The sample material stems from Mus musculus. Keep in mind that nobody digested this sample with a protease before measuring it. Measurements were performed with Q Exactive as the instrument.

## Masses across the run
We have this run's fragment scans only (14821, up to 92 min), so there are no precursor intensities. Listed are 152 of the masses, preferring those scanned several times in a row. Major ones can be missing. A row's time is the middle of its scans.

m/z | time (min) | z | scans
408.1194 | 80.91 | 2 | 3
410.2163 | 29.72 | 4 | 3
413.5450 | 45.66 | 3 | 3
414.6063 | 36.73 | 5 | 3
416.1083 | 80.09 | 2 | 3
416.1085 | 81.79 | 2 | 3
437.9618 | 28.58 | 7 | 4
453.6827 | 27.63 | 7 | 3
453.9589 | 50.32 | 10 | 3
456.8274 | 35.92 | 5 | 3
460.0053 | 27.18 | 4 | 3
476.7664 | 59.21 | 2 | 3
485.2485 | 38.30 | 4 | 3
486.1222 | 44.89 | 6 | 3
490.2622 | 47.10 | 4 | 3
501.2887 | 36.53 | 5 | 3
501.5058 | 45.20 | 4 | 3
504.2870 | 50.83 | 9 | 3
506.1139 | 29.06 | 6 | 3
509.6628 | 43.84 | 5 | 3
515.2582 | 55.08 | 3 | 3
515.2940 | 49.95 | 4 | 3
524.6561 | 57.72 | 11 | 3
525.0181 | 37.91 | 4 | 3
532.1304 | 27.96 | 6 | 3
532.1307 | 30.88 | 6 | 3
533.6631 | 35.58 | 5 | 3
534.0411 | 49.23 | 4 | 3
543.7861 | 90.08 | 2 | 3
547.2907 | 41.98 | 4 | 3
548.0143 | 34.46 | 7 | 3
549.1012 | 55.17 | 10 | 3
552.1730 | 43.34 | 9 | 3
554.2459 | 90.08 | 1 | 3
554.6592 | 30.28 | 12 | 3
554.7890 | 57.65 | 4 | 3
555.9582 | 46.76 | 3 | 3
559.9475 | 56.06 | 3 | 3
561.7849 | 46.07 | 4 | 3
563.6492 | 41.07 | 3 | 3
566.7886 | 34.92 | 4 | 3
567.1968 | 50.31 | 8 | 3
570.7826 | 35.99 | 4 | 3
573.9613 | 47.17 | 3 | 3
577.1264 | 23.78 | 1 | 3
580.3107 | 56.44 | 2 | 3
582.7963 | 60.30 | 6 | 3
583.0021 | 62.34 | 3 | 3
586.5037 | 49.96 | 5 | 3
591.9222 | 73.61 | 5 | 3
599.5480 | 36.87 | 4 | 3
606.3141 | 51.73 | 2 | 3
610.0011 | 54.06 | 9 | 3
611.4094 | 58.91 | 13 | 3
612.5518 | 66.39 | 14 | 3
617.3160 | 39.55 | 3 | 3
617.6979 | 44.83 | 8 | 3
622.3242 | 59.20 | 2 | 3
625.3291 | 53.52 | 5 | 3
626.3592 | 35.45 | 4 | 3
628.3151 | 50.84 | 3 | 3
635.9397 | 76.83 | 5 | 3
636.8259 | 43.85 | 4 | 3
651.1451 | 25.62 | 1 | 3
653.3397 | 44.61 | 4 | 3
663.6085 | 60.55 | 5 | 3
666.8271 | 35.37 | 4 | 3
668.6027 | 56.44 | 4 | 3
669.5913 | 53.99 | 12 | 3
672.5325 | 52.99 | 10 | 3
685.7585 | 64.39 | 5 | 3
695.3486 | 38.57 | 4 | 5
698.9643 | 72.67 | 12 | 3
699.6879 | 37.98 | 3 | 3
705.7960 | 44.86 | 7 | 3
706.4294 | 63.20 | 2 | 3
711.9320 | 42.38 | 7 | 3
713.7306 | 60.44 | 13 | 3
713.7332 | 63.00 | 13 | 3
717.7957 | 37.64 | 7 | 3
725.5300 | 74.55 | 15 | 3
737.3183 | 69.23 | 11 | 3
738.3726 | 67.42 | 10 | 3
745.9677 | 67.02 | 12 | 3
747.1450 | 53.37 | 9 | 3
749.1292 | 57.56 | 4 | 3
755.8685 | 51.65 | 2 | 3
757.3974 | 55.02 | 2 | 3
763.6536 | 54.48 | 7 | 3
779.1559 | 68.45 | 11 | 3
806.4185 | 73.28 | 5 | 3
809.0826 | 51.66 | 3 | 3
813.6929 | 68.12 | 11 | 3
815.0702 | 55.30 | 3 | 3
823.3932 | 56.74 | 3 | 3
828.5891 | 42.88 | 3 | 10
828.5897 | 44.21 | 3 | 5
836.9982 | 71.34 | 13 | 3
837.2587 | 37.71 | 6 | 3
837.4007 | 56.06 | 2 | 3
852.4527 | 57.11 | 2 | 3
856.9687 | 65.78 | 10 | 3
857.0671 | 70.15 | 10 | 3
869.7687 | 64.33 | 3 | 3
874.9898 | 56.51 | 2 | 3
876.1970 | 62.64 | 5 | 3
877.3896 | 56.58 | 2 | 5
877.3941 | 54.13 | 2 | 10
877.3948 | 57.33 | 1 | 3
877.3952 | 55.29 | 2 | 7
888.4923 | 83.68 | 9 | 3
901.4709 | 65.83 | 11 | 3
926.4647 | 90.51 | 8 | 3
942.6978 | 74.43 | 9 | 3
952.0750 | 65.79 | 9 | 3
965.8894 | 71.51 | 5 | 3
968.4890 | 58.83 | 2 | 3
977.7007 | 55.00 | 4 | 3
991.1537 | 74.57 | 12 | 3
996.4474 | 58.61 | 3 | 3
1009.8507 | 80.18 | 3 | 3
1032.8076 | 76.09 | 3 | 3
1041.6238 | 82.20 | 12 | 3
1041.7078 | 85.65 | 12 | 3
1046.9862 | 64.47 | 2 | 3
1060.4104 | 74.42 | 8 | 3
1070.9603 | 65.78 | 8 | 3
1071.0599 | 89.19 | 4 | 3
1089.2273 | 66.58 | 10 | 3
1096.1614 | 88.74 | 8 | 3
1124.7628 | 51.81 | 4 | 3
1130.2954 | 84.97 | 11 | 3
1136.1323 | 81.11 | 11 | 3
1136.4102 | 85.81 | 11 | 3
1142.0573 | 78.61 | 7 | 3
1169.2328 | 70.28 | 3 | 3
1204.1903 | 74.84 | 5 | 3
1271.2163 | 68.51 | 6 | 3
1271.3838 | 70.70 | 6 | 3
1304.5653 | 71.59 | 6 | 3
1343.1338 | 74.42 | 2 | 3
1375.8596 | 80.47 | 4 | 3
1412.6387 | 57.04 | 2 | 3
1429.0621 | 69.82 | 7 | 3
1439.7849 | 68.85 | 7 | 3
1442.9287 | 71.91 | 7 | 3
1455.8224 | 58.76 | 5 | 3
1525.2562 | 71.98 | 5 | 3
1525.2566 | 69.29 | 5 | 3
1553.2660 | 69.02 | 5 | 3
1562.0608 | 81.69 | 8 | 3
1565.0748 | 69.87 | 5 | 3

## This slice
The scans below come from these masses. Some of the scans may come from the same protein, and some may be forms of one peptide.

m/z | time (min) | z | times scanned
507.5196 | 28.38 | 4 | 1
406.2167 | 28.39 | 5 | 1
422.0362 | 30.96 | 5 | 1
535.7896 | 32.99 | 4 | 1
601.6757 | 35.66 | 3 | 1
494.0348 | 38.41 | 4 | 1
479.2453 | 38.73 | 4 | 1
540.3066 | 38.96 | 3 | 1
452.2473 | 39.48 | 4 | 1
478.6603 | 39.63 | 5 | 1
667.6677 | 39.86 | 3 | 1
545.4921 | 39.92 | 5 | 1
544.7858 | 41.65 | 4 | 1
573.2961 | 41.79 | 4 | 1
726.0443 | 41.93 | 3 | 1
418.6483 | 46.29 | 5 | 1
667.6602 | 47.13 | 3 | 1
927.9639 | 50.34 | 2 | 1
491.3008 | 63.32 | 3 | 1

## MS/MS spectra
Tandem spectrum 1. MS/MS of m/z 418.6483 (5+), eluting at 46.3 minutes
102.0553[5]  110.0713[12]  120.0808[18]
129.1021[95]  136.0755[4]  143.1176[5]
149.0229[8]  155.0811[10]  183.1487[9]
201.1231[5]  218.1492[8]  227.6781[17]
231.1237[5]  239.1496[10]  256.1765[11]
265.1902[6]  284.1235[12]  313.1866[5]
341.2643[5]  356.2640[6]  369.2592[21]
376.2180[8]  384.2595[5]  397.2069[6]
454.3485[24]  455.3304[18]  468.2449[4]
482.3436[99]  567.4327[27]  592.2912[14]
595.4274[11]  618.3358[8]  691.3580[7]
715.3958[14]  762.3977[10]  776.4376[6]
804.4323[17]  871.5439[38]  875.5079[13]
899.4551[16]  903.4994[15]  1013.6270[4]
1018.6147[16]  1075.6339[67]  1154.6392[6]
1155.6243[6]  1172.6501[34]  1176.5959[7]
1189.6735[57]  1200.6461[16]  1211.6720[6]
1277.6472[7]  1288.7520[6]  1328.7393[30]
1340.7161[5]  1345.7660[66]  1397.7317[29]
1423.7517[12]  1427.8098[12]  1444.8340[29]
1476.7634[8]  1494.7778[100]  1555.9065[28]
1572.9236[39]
Best match: VRLLLPGELAKHAVSEGTKA, probability 0.99
Source protein: Histone H2B type 1-C/E/G (H2bc4, Q6ZWY9) (or a close relative)
Fragment assignments: 102.0553 -> Imm-E; 110.0713 -> Imm-H; 120.0808 -> b2-NH3++; 201.1231 -> y2-NH3; 218.1492 -> y2; 239.1496 -> b2-NH3; 256.1765 -> b2; 284.1235 -> int(PGE); 341.2643 -> a3; 369.2592 -> b3; 376.2180 -> y4; 397.2069 -> int(LPGE); 454.3485 -> a4; 468.2449 -> int(PGELA); 482.3436 -> b4; 567.4327 -> a5; 592.2912 -> y6; 595.4274 -> b5; 691.3580 -> y7; 762.3977 -> y8; 804.4323 -> y16++; 899.4551 -> y9; 1211.6720 -> y12; 1340.7161 -> y13; 1397.7317 -> y14; 1476.7634 -> y15-H2O; 1494.7778 -> y15

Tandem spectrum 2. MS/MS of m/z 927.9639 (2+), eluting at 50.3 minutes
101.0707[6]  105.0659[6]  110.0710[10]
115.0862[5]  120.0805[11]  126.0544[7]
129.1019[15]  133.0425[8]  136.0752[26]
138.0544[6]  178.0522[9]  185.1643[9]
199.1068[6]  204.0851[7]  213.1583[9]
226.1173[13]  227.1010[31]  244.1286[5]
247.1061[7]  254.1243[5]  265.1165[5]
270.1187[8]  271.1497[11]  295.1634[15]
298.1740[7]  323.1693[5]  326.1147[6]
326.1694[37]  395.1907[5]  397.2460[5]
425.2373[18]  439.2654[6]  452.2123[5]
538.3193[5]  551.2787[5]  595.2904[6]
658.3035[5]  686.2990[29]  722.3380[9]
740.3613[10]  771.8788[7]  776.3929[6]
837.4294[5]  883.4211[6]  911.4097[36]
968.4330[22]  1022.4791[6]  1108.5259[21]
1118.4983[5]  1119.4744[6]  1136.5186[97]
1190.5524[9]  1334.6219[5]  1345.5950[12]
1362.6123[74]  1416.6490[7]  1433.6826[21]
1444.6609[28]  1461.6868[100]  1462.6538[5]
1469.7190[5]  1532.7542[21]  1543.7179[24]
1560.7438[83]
Best match: NRTGPC[Carbamidomethyl]PQGPAPEVVIY, probability 0.99
Source protein: Prostaglandin reductase 1 (Ptgr1, Q91YR9)
Fragment assignments: 101.0707 -> Imm-Q; 133.0425 -> Imm-C(cam); 136.0752 -> Imm-Y; 185.1643 -> int(VI-CO); 199.1068 -> int(PE-CO); 213.1583 -> int(VI); 226.1173 -> int(PQ); 227.1010 -> int(PE); 254.1243 -> b2-NH3; 271.1497 -> b2; 295.1634 -> y2; 323.1693 -> int(GPAP); 326.1694 -> int(PEV); 395.1907 -> int(PAPE); 425.2373 -> int(PEVV); 538.3193 -> int(PEVVI); 658.3035 -> a6; 686.2990 -> b6; 722.3380 -> b14-H2O++; 771.8788 -> b15-H2O++; 883.4211 -> a8; 911.4097 -> b8; 968.4330 -> b9; 1108.5259 -> a11; 1136.5186 -> b11; 1334.6219 -> a13; 1345.5950 -> b13-NH3; 1362.6123 -> b13; 1433.6826 -> a14; 1444.6609 -> b14-NH3; 1461.6868 -> b14; 1532.7542 -> a15; 1543.7179 -> b15-NH3; 1560.7438 -> b15

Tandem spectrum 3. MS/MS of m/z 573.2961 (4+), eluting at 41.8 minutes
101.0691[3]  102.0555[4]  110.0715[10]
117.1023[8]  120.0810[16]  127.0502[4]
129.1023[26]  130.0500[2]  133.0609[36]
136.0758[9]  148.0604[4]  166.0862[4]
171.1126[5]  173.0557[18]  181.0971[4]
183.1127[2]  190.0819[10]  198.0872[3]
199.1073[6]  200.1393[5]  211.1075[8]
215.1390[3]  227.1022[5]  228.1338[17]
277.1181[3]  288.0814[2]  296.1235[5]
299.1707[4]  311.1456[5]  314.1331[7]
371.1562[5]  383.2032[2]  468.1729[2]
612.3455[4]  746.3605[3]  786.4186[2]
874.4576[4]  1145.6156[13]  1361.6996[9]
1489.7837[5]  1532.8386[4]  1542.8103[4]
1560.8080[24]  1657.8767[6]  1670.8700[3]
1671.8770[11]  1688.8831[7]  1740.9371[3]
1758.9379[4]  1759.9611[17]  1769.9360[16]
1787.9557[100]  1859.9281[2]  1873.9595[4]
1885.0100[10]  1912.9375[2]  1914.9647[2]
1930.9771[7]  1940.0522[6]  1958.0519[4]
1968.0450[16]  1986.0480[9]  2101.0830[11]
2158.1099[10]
Best match: VQAKSWTLKKHFEGFPTDGN, probability 0.90
Source protein: Prostaglandin reductase 1 (Ptgr1, Q91YR9)
Fragment assignments: 101.0691 -> Imm-Q; 102.0555 -> Imm-E; 110.0715 -> Imm-H; 120.0810 -> Imm-F; 133.0609 -> y1; 171.1126 -> int(PT-CO); 173.0557 -> y2-NH3; 181.0971 -> int(PT-H2O); 190.0819 -> y2; 199.1073 -> int(PT); 200.1393 -> a2; 211.1075 -> b2-NH3; 215.1390 -> int(TL); 228.1338 -> b2; 277.1181 -> int(FE); 288.0814 -> y3-NH3; 296.1235 -> int(PTD-H2O); 299.1707 -> b3; 314.1331 -> int(PTD); 371.1562 -> int(PTDG); 1759.9611 -> a15; 1769.9360 -> b15-H2O; 1787.9557 -> b15; 1885.0100 -> b16; 1958.0519 -> a17; 1968.0450 -> b17-H2O; 1986.0480 -> b17; 2101.0830 -> b18; 2158.1099 -> b19

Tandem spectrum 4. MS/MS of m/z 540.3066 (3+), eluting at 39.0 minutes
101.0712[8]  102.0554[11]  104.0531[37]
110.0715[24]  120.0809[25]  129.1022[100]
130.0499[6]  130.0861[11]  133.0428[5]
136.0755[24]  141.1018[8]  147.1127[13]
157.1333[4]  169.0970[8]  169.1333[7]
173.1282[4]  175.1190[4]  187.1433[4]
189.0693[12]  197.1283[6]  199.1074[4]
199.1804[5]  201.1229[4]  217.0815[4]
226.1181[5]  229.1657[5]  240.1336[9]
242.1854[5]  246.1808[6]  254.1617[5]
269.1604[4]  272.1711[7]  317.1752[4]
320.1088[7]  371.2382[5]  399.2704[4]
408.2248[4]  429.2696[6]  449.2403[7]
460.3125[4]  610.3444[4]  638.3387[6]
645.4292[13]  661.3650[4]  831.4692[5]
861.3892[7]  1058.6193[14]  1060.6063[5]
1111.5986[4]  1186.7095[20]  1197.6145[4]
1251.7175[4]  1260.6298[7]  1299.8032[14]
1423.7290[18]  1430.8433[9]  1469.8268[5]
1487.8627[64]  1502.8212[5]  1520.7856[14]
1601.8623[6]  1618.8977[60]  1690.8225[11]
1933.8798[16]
Best match: MGMLKGENLGKTIVK, probability 0.99
Source protein: Prostaglandin reductase 1 (Ptgr1, Q91YR9)
Fragment assignments: 102.0554 -> Imm-E; 104.0531 -> Imm-M; 129.1022 -> y1-H2O; 130.0861 -> y1-NH3; 147.1127 -> y1; 189.0693 -> b2; 246.1808 -> y2; 320.1088 -> b3; 460.3125 -> y4; 645.4292 -> y6; 861.3892 -> b8; 1058.6193 -> y10; 1186.7095 -> y11; 1260.6298 -> b12; 1299.8032 -> y12; 1430.8433 -> y13; 1487.8627 -> y14; 1618.8977 -> precursor

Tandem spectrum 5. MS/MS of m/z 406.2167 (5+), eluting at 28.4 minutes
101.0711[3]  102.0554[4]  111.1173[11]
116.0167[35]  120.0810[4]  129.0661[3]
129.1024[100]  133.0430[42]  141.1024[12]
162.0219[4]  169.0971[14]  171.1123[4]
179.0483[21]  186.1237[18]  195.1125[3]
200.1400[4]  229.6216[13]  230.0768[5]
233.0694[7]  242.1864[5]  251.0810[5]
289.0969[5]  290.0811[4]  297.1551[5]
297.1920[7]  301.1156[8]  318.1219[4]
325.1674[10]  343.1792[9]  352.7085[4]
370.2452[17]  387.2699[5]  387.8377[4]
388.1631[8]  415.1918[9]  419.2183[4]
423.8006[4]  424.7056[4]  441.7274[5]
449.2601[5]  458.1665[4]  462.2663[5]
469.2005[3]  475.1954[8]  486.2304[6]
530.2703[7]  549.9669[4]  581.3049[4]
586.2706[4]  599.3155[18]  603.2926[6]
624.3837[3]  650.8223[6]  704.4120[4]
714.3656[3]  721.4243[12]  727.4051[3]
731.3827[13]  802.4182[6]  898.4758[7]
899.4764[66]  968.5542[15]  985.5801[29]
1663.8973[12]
Best match: GKNDAIKIGAC[Carbamidomethyl]PAKKPAQC[Carbamidomethyl], probability 0.99
Source protein: Antileukoproteinase (Slpi, P97430)
Fragment assignments: 101.0711 -> Imm-Q; 133.0430 -> Imm-C(cam); 169.0971 -> b2-NH3; 179.0483 -> y1; 186.1237 -> b2; 289.0969 -> y2-H2O; 290.0811 -> y2-NH3; 297.1551 -> int(PAQ); 297.1920 -> int(PAK); 301.1156 -> int(NDA); 370.2452 -> int(KIGA); 415.1918 -> b4; 441.7274 -> y8-NH3++; 449.2601 -> b9++; 458.1665 -> y4-NH3; 469.2005 -> b5-NH3; 475.1954 -> y4; 486.2304 -> b5; 581.3049 -> b6-H2O; 586.2706 -> y5-NH3; 599.3155 -> b6; 603.2926 -> y5; 650.8223 -> y12++; 714.3656 -> y6-NH3; 727.4051 -> b7; 731.3827 -> y6; 802.4182 -> y7; 899.4764 -> y8; 968.5542 -> b10

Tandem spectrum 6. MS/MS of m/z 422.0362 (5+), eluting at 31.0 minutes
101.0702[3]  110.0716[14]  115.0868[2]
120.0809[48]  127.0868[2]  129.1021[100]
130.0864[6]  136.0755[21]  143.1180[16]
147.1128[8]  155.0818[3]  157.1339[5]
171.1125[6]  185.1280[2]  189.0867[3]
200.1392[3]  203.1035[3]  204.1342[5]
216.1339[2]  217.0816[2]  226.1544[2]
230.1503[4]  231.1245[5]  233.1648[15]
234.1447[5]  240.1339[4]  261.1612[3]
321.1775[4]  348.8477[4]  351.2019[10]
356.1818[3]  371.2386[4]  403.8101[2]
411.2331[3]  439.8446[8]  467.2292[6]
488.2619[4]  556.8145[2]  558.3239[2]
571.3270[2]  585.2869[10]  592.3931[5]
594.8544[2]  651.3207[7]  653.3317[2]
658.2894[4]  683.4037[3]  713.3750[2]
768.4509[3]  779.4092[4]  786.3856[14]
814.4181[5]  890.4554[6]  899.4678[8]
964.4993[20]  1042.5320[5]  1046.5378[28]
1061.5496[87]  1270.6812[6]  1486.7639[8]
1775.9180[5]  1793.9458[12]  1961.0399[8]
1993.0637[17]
Best match: LAKHAVSEGTKAVTKYTSSK, probability 0.99
Source protein: Histone H2B type 1-C/E/G (H2bc4, Q6ZWY9) (or a close relative)
Fragment assignments: 110.0716 -> Imm-H; 129.1021 -> y1-H2O; 130.0864 -> y1-NH3; 136.0755 -> Imm-Y; 147.1128 -> y1; 157.1339 -> a2; 185.1280 -> b2; 203.1035 -> y4-NH3++; 216.1339 -> y2-H2O; 234.1447 -> y2; 261.1612 -> b5++; 321.1775 -> y3; 556.8145 -> y10++; 585.2869 -> y5; 713.3750 -> y6; 814.4181 -> y7; 1270.6812 -> y12; 1486.7639 -> y14; 1775.9180 -> y17-H2O; 1793.9458 -> y17; 1993.0637 -> y19

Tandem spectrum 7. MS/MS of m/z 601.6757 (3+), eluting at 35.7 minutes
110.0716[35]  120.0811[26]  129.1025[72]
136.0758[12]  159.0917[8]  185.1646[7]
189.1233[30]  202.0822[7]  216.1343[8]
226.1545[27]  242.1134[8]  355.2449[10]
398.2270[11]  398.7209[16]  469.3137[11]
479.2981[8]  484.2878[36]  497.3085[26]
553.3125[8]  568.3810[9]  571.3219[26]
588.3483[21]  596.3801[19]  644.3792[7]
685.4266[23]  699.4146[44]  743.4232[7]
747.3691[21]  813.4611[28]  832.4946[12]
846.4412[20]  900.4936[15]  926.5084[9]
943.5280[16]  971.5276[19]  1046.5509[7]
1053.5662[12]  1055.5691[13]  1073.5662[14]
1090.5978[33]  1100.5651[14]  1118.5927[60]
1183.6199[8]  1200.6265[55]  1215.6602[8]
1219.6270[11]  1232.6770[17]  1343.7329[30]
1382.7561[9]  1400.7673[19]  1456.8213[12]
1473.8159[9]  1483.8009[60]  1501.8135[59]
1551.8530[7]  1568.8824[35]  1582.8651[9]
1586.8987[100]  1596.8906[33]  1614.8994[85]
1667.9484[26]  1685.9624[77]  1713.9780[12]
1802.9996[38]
Best match: RVVESKNSAFPKGTIVA, probability 0.99
Source protein: Prostaglandin reductase 1 (Ptgr1, Q91YR9)
Fragment assignments: 120.0811 -> b2-NH3++; 189.1233 -> y2; 202.0822 -> int(NS); 216.1343 -> int(SK); 226.1545 -> int(PK); 355.2449 -> b3; 398.2270 -> b7-H2O++; 398.7209 -> b7-NH3++; 484.2878 -> b4; 497.3085 -> int(PKGTI); 553.3125 -> b5-H2O; 571.3219 -> b5; 596.3801 -> int(PKGTIV); 685.4266 -> y7; 699.4146 -> b6; 813.4611 -> b7; 832.4946 -> y8; 900.4936 -> b8; 943.5280 -> a9; 971.5276 -> b9; 1090.5978 -> a10; 1118.5927 -> b10; 1215.6602 -> b11; 1343.7329 -> b12; 1382.7561 -> b13-H2O; 1400.7673 -> b13; 1473.8159 -> a14; 1483.8009 -> b14-H2O; 1501.8135 -> b14; 1586.8987 -> a15; 1596.8906 -> b15-H2O; 1614.8994 -> b15; 1685.9624 -> a16; 1713.9780 -> b16

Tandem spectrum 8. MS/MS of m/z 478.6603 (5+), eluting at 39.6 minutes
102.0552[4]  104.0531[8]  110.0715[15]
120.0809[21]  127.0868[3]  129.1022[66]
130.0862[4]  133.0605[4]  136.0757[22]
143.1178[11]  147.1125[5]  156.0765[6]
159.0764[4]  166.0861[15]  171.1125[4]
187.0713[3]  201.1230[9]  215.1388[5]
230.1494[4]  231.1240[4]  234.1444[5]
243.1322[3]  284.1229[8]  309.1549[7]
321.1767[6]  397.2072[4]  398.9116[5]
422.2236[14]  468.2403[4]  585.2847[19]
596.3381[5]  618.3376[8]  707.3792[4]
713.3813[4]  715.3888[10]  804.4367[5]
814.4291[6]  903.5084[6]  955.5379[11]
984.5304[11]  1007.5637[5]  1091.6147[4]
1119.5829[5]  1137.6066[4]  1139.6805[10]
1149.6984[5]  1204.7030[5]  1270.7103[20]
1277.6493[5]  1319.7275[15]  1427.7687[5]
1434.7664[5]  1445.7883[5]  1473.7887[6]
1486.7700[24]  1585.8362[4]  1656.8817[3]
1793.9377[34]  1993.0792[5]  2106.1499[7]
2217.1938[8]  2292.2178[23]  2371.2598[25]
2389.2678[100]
Against scan 6, the neutral mass is about 283.12 Da heavier. The peaks in common include scan 6's y2, y3, y5, y6, y7, y14, y17 and y19. Shifted by that mass: scan 6's b2 to 468.2403 (b5 here).
Best match: PGELAKHAVSEGTKAVTKYTSSK, probability 0.99
Source protein: Histone H2B type 1-C/E/G (H2bc4, Q6ZWY9) (or a close relative)
Fragment assignments: 102.0552 -> Imm-E; 110.0715 -> Imm-H; 127.0868 -> a2; 129.1022 -> y1-H2O; 130.0862 -> y1-NH3; 136.0757 -> Imm-Y; 143.1178 -> int(AV-CO); 147.1125 -> y1; 159.0764 -> int(GT); 171.1125 -> int(AV); 187.0713 -> int(GE); 201.1230 -> int(VT); 215.1388 -> int(EL-CO); 230.1494 -> int(TK); 234.1444 -> y2; 243.1322 -> int(EL); 284.1229 -> b3; 321.1767 -> y3; 397.2072 -> b4; 422.2236 -> y4; 468.2403 -> b5; 585.2847 -> y5; 596.3381 -> b6; 713.3813 -> y6; 715.3888 -> b7-H2O; 804.4367 -> b8; 814.4291 -> y7; 903.5084 -> b9; 984.5304 -> y9; 1119.5829 -> b11; 1137.6066 -> y22-H2O++; 1270.7103 -> y12; 1277.6493 -> b13; 1486.7700 -> y14; 1585.8362 -> y15; 1656.8817 -> y16; 1793.9377 -> y17; 1993.0792 -> y19; 2106.1499 -> y20; 2217.1938 -> y21-H2O; 2292.2178 -> y22; 2389.2678 -> precursor

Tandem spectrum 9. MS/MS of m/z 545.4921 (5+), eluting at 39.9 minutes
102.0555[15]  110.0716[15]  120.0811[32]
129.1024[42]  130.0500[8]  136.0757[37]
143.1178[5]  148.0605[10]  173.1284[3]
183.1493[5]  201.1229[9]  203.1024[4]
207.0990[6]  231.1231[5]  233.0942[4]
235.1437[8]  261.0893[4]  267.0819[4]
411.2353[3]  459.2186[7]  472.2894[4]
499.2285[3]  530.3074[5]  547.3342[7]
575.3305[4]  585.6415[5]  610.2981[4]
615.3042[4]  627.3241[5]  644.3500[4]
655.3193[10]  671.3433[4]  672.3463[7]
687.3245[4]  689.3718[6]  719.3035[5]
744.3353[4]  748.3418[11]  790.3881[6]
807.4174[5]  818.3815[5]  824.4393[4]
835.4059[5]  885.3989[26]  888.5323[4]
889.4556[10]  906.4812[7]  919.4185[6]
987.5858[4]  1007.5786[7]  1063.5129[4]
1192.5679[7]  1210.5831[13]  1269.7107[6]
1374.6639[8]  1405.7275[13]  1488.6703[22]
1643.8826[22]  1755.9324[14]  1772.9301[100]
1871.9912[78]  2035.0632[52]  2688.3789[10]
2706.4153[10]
Best match: KKGNFNYVEFTRILKHGAKDKDD, probability 0.90
Source protein: Myosin regulatory light polypeptide 9 (Myl9, Q9CQ19)
Fragment assignments: 102.0555 -> Imm-E; 110.0716 -> Imm-H; 120.0811 -> Imm-F; 129.1024 -> b2++; 136.0757 -> Imm-Y; 411.2353 -> b4-NH3; 547.3342 -> a5; 575.3305 -> b5; 672.3463 -> b6-NH3; 689.3718 -> b6; 748.3418 -> y7; 835.4059 -> b7-NH3; 885.3989 -> y8; 1063.5129 -> b9-NH3; 1210.5831 -> b10-NH3; 1643.8826 -> y14; 1772.9301 -> y15; 1871.9912 -> y16; 2035.0632 -> y17

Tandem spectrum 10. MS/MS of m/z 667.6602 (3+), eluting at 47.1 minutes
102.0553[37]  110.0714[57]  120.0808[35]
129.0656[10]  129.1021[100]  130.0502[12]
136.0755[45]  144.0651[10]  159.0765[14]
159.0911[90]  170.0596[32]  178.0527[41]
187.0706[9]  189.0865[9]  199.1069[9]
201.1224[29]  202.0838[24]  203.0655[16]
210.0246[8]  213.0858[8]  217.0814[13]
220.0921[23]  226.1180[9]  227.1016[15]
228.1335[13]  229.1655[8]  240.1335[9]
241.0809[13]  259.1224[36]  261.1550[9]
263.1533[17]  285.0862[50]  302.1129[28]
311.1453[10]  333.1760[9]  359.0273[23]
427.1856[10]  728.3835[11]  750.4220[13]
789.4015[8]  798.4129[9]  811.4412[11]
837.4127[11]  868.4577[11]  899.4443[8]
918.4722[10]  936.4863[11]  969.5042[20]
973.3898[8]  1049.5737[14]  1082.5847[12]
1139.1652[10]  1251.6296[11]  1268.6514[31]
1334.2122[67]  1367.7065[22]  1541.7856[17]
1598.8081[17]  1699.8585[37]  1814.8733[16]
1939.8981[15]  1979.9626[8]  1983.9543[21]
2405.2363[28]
Best match: WDTGSSVGEITGHNKVINS, probability 0.99
Source protein: WD repeat-containing protein 1 (Wdr1, O88342)
Fragment assignments: 102.0553 -> Imm-E; 110.0714 -> Imm-H; 159.0911 -> Imm-W; 202.0838 -> y2-H2O; 203.0655 -> y2-NH3; 220.0921 -> y2; 302.1129 -> b2; 333.1760 -> y3; 811.4412 -> y7; 868.4577 -> y8; 899.4443 -> y18-NH3++; 969.5042 -> y9; 1082.5847 -> y10; 1251.6296 -> y12-NH3; 1268.6514 -> y12; 1367.7065 -> y13; 1541.7856 -> y15; 1598.8081 -> y16; 1699.8585 -> y17; 1814.8733 -> y18

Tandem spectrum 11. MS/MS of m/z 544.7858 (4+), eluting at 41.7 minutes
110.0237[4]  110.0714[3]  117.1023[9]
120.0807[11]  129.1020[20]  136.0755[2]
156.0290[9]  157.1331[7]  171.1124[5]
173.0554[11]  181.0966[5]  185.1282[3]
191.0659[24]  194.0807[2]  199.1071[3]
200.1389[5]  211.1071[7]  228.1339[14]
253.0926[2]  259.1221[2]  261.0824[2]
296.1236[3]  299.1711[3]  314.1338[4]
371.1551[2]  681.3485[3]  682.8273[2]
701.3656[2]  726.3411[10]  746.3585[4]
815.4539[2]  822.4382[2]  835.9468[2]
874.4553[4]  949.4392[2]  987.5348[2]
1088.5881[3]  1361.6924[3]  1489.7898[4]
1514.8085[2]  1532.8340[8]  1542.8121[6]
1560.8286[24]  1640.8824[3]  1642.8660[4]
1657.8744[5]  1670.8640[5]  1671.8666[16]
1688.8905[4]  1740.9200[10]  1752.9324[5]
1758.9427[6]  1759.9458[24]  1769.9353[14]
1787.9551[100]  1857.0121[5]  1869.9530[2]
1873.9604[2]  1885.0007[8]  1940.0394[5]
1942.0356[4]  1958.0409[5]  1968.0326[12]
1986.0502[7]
Compared with scan 3, the neutral mass is about 114.04 Da lighter. Shared peaks include scan 3's b2, b3, b15, b16 and b17.
Best match: VQAKSWTLKKHFEGFPTDG, probability 0.90
Source protein: Prostaglandin reductase 1 (Ptgr1, Q91YR9)
Fragment assignments: 110.0714 -> Imm-H; 120.0807 -> Imm-F; 171.1124 -> int(PT-CO); 173.0554 -> y2-H2O; 181.0966 -> int(PT-H2O); 191.0659 -> y2; 199.1071 -> int(PT); 200.1389 -> a2; 211.1071 -> b2-NH3; 228.1339 -> b2; 296.1236 -> int(PTD-H2O); 299.1711 -> b3; 314.1338 -> int(PTD); 371.1551 -> y4-H2O; 1640.8824 -> b14; 1769.9353 -> b15-H2O; 1787.9551 -> b15; 1857.0121 -> a16; 1885.0007 -> b16; 1968.0326 -> b17-H2O; 1986.0502 -> b17

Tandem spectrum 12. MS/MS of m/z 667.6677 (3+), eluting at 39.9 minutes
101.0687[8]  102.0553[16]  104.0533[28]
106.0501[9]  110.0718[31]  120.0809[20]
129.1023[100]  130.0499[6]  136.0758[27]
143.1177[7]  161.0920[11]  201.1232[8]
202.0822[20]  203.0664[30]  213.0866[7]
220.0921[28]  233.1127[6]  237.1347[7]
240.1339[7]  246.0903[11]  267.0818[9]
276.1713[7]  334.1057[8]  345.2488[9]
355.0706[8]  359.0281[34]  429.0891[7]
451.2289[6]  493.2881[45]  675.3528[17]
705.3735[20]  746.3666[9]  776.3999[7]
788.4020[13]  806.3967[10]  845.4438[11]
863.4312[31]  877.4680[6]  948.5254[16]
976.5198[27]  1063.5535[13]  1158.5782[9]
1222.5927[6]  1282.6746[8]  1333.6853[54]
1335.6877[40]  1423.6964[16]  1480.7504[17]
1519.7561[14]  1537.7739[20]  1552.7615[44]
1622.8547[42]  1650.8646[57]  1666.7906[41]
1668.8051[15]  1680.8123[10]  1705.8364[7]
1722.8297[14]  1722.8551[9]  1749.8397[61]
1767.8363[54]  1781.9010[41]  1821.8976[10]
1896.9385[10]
Best match: KQVHPDTGISSKAMGIMNS, probability 0.99
Source protein: Histone H2B type 1-C/E/G (H2bc4, Q6ZWY9) (or a close relative)
Fragment assignments: 104.0533 -> Imm-M; 106.0501 -> y1; 110.0718 -> Imm-H; 120.0809 -> b2-H2O++; 202.0822 -> y2-H2O; 203.0664 -> y2-NH3; 220.0921 -> y2; 240.1339 -> b2-NH3; 334.1057 -> y3-NH3; 493.2881 -> b4; 675.3528 -> b13++; 705.3735 -> b6; 788.4020 -> b7-H2O; 863.4312 -> b8; 948.5254 -> a9; 976.5198 -> b9; 1063.5535 -> b10; 1480.7504 -> b14; 1519.7561 -> b15-H2O; 1537.7739 -> b15; 1650.8646 -> b16; 1781.9010 -> b17

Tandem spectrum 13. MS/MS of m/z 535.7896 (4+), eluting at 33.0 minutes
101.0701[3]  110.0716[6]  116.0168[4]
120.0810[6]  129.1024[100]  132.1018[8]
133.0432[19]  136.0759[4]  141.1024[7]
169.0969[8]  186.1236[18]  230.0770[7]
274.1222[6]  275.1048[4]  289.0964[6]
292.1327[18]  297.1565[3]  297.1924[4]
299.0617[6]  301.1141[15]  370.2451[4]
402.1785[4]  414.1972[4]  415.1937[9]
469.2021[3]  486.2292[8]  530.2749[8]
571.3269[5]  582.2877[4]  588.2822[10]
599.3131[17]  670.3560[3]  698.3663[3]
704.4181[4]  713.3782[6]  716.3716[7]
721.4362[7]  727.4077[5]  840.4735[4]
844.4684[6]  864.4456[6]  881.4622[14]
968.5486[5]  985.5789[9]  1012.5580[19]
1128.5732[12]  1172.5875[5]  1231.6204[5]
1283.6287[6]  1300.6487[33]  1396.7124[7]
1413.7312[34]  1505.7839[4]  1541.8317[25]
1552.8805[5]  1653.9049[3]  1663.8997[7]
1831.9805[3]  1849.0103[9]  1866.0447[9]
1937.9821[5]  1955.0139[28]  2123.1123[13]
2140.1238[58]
Against scan 5, this peptide measures about 113.08 Da heavier. Shared peaks include that scan's b2, b4, b5, b6, b7 and b10. Moved by the same mass: scan 5's y1 to 292.1327 (y2 here), y4 to 588.2822 (y5 here), y5 to 716.3716 (y6 here), y6 to 844.4684 (y7 here), y8 to 1012.5580 (y9 here).
Best match: GKNDAIKIGAC[Carbamidomethyl]PAKKPAQC[Carbamidomethyl]L, probability 0.99
Source protein: Antileukoproteinase (Slpi, P97430)
Fragment assignments: 101.0701 -> Imm-Q; 132.1018 -> y1; 133.0432 -> Imm-C(cam); 169.0969 -> b2-NH3; 186.1236 -> b2; 230.0770 -> int(ND); 274.1222 -> y2-H2O; 289.0964 -> int(QC[Carbamidomethyl]); 292.1327 -> y2; 297.1565 -> int(PAQ); 297.1924 -> int(PAK); 301.1141 -> int(NDA); 370.2451 -> int(KIGA); 402.1785 -> y3-H2O; 414.1972 -> int(NDAI); 415.1937 -> b4; 469.2021 -> b5-NH3; 486.2292 -> b5; 582.2877 -> b6-NH3; 588.2822 -> y5; 599.3131 -> b6; 670.3560 -> b19+++; 716.3716 -> y6; 727.4077 -> b7; 844.4684 -> y7; 968.5486 -> b10; 1012.5580 -> y9; 1128.5732 -> b11; 1172.5875 -> y10; 1283.6287 -> y12-NH3; 1300.6487 -> y12; 1396.7124 -> y13-NH3; 1413.7312 -> y13; 1541.8317 -> y14; 1831.9805 -> b18-NH3; 1849.0103 -> b18; 1937.9821 -> y18-NH3; 1955.0139 -> y18; 2140.1238 -> precursor

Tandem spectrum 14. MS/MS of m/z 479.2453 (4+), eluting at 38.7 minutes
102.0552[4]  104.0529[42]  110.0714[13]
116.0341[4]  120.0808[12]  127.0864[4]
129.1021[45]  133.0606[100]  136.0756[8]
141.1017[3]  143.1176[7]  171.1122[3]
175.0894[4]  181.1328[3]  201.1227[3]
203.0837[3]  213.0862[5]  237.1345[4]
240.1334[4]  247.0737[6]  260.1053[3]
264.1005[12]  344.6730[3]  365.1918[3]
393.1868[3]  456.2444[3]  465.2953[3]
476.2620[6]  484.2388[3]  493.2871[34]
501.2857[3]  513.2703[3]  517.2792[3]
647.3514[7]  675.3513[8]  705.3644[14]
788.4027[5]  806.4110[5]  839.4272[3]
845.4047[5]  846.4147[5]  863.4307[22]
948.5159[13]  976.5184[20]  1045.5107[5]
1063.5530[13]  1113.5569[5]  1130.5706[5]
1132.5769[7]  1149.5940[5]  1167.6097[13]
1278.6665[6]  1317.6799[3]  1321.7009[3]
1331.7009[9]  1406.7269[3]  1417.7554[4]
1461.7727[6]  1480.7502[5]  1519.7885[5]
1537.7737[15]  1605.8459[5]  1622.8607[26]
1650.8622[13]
Against scan 12, the neutral mass is about 87.03 Da lighter. The peaks in common include that scan's b6, b8, b9, b10, b13++, b14, b15 and b16. Moved by the same mass: that scan's y2 to 133.0606 (y1 here).
Best match: KQVHPDTGISSKAMGIMN, probability 0.99
Source protein: Histone H2B type 1-C/E/G (H2bc4, Q6ZWY9) (or a close relative)
Fragment assignments: 104.0529 -> Imm-M; 110.0714 -> Imm-H; 116.0341 -> y1-NH3; 120.0808 -> b2-H2O++; 133.0606 -> y1; 143.1176 -> int(GI-CO); 171.1122 -> int(GI); 175.0894 -> int(AM-CO); 201.1227 -> int(IS); 203.0837 -> int(AM); 213.0862 -> int(PD); 237.1345 -> int(VH); 240.1334 -> b2-NH3; 247.0737 -> y2-NH3; 260.1053 -> int(AMG); 264.1005 -> y2; 344.6730 -> b6-NH3++; 365.1918 -> int(QVH); 465.2953 -> a4; 476.2620 -> b4-NH3; 484.2388 -> int(PDTGI); 493.2871 -> b4; 513.2703 -> b15+++; 675.3513 -> b13++; 705.3644 -> b6; 788.4027 -> b7-H2O; 806.4110 -> b7; 846.4147 -> b8-NH3; 863.4307 -> b8; 976.5184 -> b9; 1063.5530 -> b10; 1132.5769 -> b11-H2O; 1278.6665 -> b12; 1331.7009 -> b13-H2O; 1480.7502 -> b14; 1537.7737 -> b15; 1622.8607 -> a16; 1650.8622 -> b16

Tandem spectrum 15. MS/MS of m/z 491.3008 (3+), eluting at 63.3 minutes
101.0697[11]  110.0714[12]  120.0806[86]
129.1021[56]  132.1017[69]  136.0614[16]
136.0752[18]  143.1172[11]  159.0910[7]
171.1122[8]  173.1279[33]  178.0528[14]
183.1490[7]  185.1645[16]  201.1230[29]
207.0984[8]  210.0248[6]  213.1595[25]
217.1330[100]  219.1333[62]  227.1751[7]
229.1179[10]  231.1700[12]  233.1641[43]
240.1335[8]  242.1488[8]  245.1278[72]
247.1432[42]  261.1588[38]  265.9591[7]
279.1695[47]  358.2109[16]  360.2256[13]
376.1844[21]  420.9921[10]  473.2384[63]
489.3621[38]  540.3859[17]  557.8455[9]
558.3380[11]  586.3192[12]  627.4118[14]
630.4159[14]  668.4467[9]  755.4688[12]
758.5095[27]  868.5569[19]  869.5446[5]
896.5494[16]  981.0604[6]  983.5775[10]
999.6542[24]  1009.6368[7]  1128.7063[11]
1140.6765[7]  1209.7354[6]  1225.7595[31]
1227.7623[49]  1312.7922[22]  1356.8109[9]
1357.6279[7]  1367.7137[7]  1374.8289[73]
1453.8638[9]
Best match: PFLDIQKKLGISL, probability 0.99
Source protein: NADH dehydrogenase [ubiquinone] iron-sulfur protein 5 (Ndufs5, Q99LY9)
Fragment assignments: 101.0697 -> Imm-Q; 120.0806 -> Imm-F; 132.1017 -> y1; 143.1172 -> int(LG-CO); 171.1122 -> int(LG); 201.1230 -> y2-H2O; 217.1330 -> a2; 219.1333 -> y2; 229.1179 -> int(LD); 233.1641 -> int(FL-CO); 242.1488 -> int(IQ); 245.1278 -> b2; 261.1588 -> int(FL); 358.2109 -> b3; 376.1844 -> int(FLD); 473.2384 -> b4; 557.8455 -> y10++; 586.3192 -> b5; 630.4159 -> y6; 758.5095 -> y7; 868.5569 -> y8-H2O; 869.5446 -> y8-NH3; 999.6542 -> y9; 1140.6765 -> b10; 1227.7623 -> y11; 1356.8109 -> y12-H2O; 1374.8289 -> y12

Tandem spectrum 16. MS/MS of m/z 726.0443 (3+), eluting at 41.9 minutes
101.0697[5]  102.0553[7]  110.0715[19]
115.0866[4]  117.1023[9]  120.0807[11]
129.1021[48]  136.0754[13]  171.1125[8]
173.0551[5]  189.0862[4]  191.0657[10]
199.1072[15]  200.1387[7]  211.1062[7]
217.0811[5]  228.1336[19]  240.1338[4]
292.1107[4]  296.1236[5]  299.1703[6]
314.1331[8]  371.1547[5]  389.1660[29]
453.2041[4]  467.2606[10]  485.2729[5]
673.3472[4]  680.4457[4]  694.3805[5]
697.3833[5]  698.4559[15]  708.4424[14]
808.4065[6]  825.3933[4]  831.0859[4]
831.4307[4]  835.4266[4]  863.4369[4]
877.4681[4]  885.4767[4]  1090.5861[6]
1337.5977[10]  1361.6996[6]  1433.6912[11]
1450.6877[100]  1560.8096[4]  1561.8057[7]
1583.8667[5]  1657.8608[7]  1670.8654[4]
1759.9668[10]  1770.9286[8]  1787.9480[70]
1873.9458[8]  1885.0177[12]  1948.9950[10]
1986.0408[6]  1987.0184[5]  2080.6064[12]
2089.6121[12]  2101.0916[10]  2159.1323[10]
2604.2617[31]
Same neutral mass as scan 11, at another charge and at about the same time. The peaks in common include scan 11's b2, b3, b15, b16, b17 and y2.
Best match: VQAKSWTLKKHFEGFPTDG, probability 0.90
Source protein: Prostaglandin reductase 1 (Ptgr1, Q91YR9)
Fragment assignments: 101.0697 -> Imm-Q; 102.0553 -> Imm-E; 110.0715 -> Imm-H; 120.0807 -> Imm-F; 173.0551 -> y2-H2O; 191.0657 -> y2; 200.1387 -> a2; 211.1062 -> b2-NH3; 228.1336 -> b2; 292.1107 -> y3; 296.1236 -> int(PTD-H2O); 299.1703 -> b3; 314.1331 -> int(PTD); 371.1547 -> y4-H2O; 389.1660 -> y4; 885.4767 -> b15-H2O++; 1583.8667 -> b13; 1759.9668 -> a15; 1770.9286 -> b15-NH3; 1787.9480 -> b15; 1885.0177 -> b16; 1948.9950 -> y17; 1986.0408 -> b17; 2101.0916 -> b18

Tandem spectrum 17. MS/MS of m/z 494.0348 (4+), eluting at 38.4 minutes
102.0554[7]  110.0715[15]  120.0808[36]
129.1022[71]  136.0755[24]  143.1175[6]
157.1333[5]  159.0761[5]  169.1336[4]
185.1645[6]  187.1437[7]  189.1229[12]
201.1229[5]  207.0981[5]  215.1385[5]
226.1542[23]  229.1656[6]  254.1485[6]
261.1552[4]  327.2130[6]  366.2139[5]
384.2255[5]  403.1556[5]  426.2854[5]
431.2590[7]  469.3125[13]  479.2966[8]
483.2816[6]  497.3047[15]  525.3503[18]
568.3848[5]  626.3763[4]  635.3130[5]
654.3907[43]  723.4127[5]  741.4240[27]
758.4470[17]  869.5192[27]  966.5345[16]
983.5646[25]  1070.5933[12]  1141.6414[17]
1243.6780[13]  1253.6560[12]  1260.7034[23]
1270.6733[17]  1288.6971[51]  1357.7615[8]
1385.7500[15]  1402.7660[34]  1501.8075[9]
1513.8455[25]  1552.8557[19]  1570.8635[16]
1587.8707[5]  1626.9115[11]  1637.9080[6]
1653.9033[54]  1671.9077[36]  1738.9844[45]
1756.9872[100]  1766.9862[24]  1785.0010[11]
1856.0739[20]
Compared with scan 7, this peptide measures about 170.10 Da heavier. Recurring here: scan 7's y2. Moved by the same mass: scan 7's b3 to 525.3503 (b5 here), b4 to 654.3907 (b6 here), b5 to 741.4240 (b7 here), b6 to 869.5192 (b8 here), b7 to 983.5646 (b9 here).
Best match: VARVVESKNSAFPKGTIVA, probability 0.99
Source protein: Prostaglandin reductase 1 (Ptgr1, Q91YR9)
Fragment assignments: 102.0554 -> Imm-E; 120.0808 -> Imm-F; 143.1175 -> a2; 159.0761 -> int(SA); 187.1437 -> int(TI-CO); 189.1229 -> y2; 215.1385 -> int(TI); 226.1542 -> int(PK); 327.2130 -> b3; 384.2255 -> int(PKGT); 426.2854 -> b4; 483.2816 -> b9-H2O++; 497.3047 -> int(PKGTI); 525.3503 -> b5; 654.3907 -> b6; 723.4127 -> b7-H2O; 741.4240 -> b7; 869.5192 -> b8; 966.5345 -> b9-NH3; 983.5646 -> b9; 1070.5933 -> b10; 1260.7034 -> a12; 1288.6971 -> b12; 1357.7615 -> a13; 1385.7500 -> b13; 1513.8455 -> b14; 1552.8557 -> b15-H2O; 1570.8635 -> b15; 1653.9033 -> b16-H2O; 1671.9077 -> b16; 1766.9862 -> b17-H2O; 1785.0010 -> b17

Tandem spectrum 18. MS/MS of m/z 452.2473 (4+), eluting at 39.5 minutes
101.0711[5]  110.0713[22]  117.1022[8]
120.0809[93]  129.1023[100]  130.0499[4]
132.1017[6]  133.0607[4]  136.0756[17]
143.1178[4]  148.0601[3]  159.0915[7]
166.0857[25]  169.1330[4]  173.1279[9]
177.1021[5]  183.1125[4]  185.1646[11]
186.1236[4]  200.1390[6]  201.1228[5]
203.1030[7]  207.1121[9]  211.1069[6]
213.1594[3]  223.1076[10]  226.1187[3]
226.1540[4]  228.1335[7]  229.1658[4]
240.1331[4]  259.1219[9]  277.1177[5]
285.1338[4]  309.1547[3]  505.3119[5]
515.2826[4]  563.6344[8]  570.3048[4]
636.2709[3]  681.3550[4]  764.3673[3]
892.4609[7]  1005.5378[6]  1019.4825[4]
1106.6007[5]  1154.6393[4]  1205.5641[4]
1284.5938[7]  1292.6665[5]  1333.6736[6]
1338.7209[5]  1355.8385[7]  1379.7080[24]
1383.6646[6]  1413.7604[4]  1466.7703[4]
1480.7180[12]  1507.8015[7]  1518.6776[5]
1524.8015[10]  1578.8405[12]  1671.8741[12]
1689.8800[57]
Best match: VQAKSWTLKKHFEGF, probability 0.99
Source protein: Prostaglandin reductase 1 (Ptgr1, Q91YR9)
Fragment assignments: 101.0711 -> Imm-Q; 110.0713 -> Imm-H; 120.0809 -> Imm-F; 159.0915 -> Imm-W; 166.0857 -> y1; 200.1390 -> a2; 211.1069 -> b2-NH3; 223.1076 -> y2; 228.1335 -> b2; 277.1177 -> int(FE); 285.1338 -> int(HF); 636.2709 -> y5; 681.3550 -> y11-H2O++; 764.3673 -> y6; 892.4609 -> y7; 1005.5378 -> y8; 1106.6007 -> y9; 1292.6665 -> y10; 1379.7080 -> y11; 1507.8015 -> y12; 1578.8405 -> y13; 1689.8800 -> y14-NH3

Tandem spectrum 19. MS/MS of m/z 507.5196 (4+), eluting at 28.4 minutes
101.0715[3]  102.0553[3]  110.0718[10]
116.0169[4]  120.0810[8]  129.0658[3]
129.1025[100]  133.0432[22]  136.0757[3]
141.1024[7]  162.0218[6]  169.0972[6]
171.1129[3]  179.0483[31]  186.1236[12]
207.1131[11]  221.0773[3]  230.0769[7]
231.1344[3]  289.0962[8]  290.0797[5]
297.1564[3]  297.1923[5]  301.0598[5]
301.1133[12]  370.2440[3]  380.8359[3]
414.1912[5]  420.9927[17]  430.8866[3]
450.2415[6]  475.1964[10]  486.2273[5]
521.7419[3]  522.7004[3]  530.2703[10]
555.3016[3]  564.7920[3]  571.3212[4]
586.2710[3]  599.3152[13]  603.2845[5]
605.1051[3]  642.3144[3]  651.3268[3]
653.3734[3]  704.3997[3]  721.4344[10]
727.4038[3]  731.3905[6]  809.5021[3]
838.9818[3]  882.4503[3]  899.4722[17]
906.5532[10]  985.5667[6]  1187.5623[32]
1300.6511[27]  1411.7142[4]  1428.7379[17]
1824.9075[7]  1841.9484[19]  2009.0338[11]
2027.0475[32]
The same neutral mass as scan 5, at another charge and at about the same time. Shared peaks include that scan's b5, b6, b7, y1, y4, y5, y6 and y8.
Best match: GKNDAIKIGAC[Carbamidomethyl]PAKKPAQC[Carbamidomethyl], probability 0.99
Source protein: Antileukoproteinase (Slpi, P97430)
Fragment assignments: 101.0715 -> Imm-Q; 133.0432 -> Imm-C(cam); 169.0972 -> b2-NH3; 179.0483 -> y1; 186.1236 -> b2; 289.0962 -> y2-H2O; 290.0797 -> y2-NH3; 297.1564 -> int(PAQ); 297.1923 -> int(PAK); 301.1133 -> int(NDA); 370.2440 -> int(KIGA); 450.2415 -> y8++; 475.1964 -> y4; 486.2273 -> b5; 521.7419 -> y9-NH3++; 564.7920 -> b11++; 571.3212 -> a6; 586.2710 -> y5-NH3; 599.3152 -> b6; 603.2845 -> y5; 642.3144 -> y12-NH3++; 727.4038 -> b7; 731.3905 -> y6; 882.4503 -> y8-NH3; 899.4722 -> y8; 1187.5623 -> y11; 1300.6511 -> y12; 1411.7142 -> y13-NH3; 1428.7379 -> y13; 1824.9075 -> y17-NH3; 1841.9484 -> y17; 2027.0475 -> precursor

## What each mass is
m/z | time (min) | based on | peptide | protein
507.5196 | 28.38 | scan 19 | GKNDAIKIGAC[Carbamidomethyl]PAKKPAQC[Carbamidomethyl] | Slpi
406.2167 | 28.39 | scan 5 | GKNDAIKIGAC[Carbamidomethyl]PAKKPAQC[Carbamidomethyl] | Slpi
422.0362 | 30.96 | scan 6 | LAKHAVSEGTKAVTKYTSSK | H2bc4 (or a close relative)
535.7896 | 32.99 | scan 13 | GKNDAIKIGAC[Carbamidomethyl]PAKKPAQC[Carbamidomethyl]L | Slpi
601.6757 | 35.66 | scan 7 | RVVESKNSAFPKGTIVA | Ptgr1
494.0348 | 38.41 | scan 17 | VARVVESKNSAFPKGTIVA | Ptgr1
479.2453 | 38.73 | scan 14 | KQVHPDTGISSKAMGIMN | H2bc4 (or a close relative)
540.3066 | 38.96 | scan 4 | MGMLKGENLGKTIVK | Ptgr1
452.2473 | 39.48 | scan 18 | VQAKSWTLKKHFEGF | Ptgr1
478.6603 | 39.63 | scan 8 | PGELAKHAVSEGTKAVTKYTSSK | H2bc4 (or a close relative)
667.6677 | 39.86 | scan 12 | KQVHPDTGISSKAMGIMNS | H2bc4 (or a close relative)
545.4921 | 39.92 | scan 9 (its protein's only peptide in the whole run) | KKGNFNYVEFTRILKHGAKDKDD | Myl9 (rests on one peptide)
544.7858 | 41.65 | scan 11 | VQAKSWTLKKHFEGFPTDG | Ptgr1
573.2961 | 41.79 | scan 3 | VQAKSWTLKKHFEGFPTDGN | Ptgr1
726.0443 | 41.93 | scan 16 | VQAKSWTLKKHFEGFPTDG | Ptgr1
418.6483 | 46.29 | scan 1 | VRLLLPGELAKHAVSEGTKA | H2bc4 (or a close relative)
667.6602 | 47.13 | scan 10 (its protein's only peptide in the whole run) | WDTGSSVGEITGHNKVINS | Wdr1 (rests on one peptide)
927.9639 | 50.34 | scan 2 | NRTGPC[Carbamidomethyl]PQGPAPEVVIY | Ptgr1
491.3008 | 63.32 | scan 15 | PFLDIQKKLGISL | Ndufs5

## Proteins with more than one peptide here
- Scans 1, 6, 8, 12 and 14: 5 peptides of Histone H2B type 1-C/E/G (H2bc4, Q6ZWY9). These scans cover residues 47-65 and 99-126 of its 126 residues. Each could also come from a close relative.
- Scans 2, 3, 4, 7, 11, 16, 17 and 18: 7 peptides of Prostaglandin reductase 1 (Ptgr1, Q91YR9). These scans cover residues 2-21, 68-86, 246-262 and 314-328 of its 329 residues.
- Scans 5, 13 and 19: 2 peptides of Antileukoproteinase (Slpi, P97430). These scans cover residues 26-45 of its 131 residues.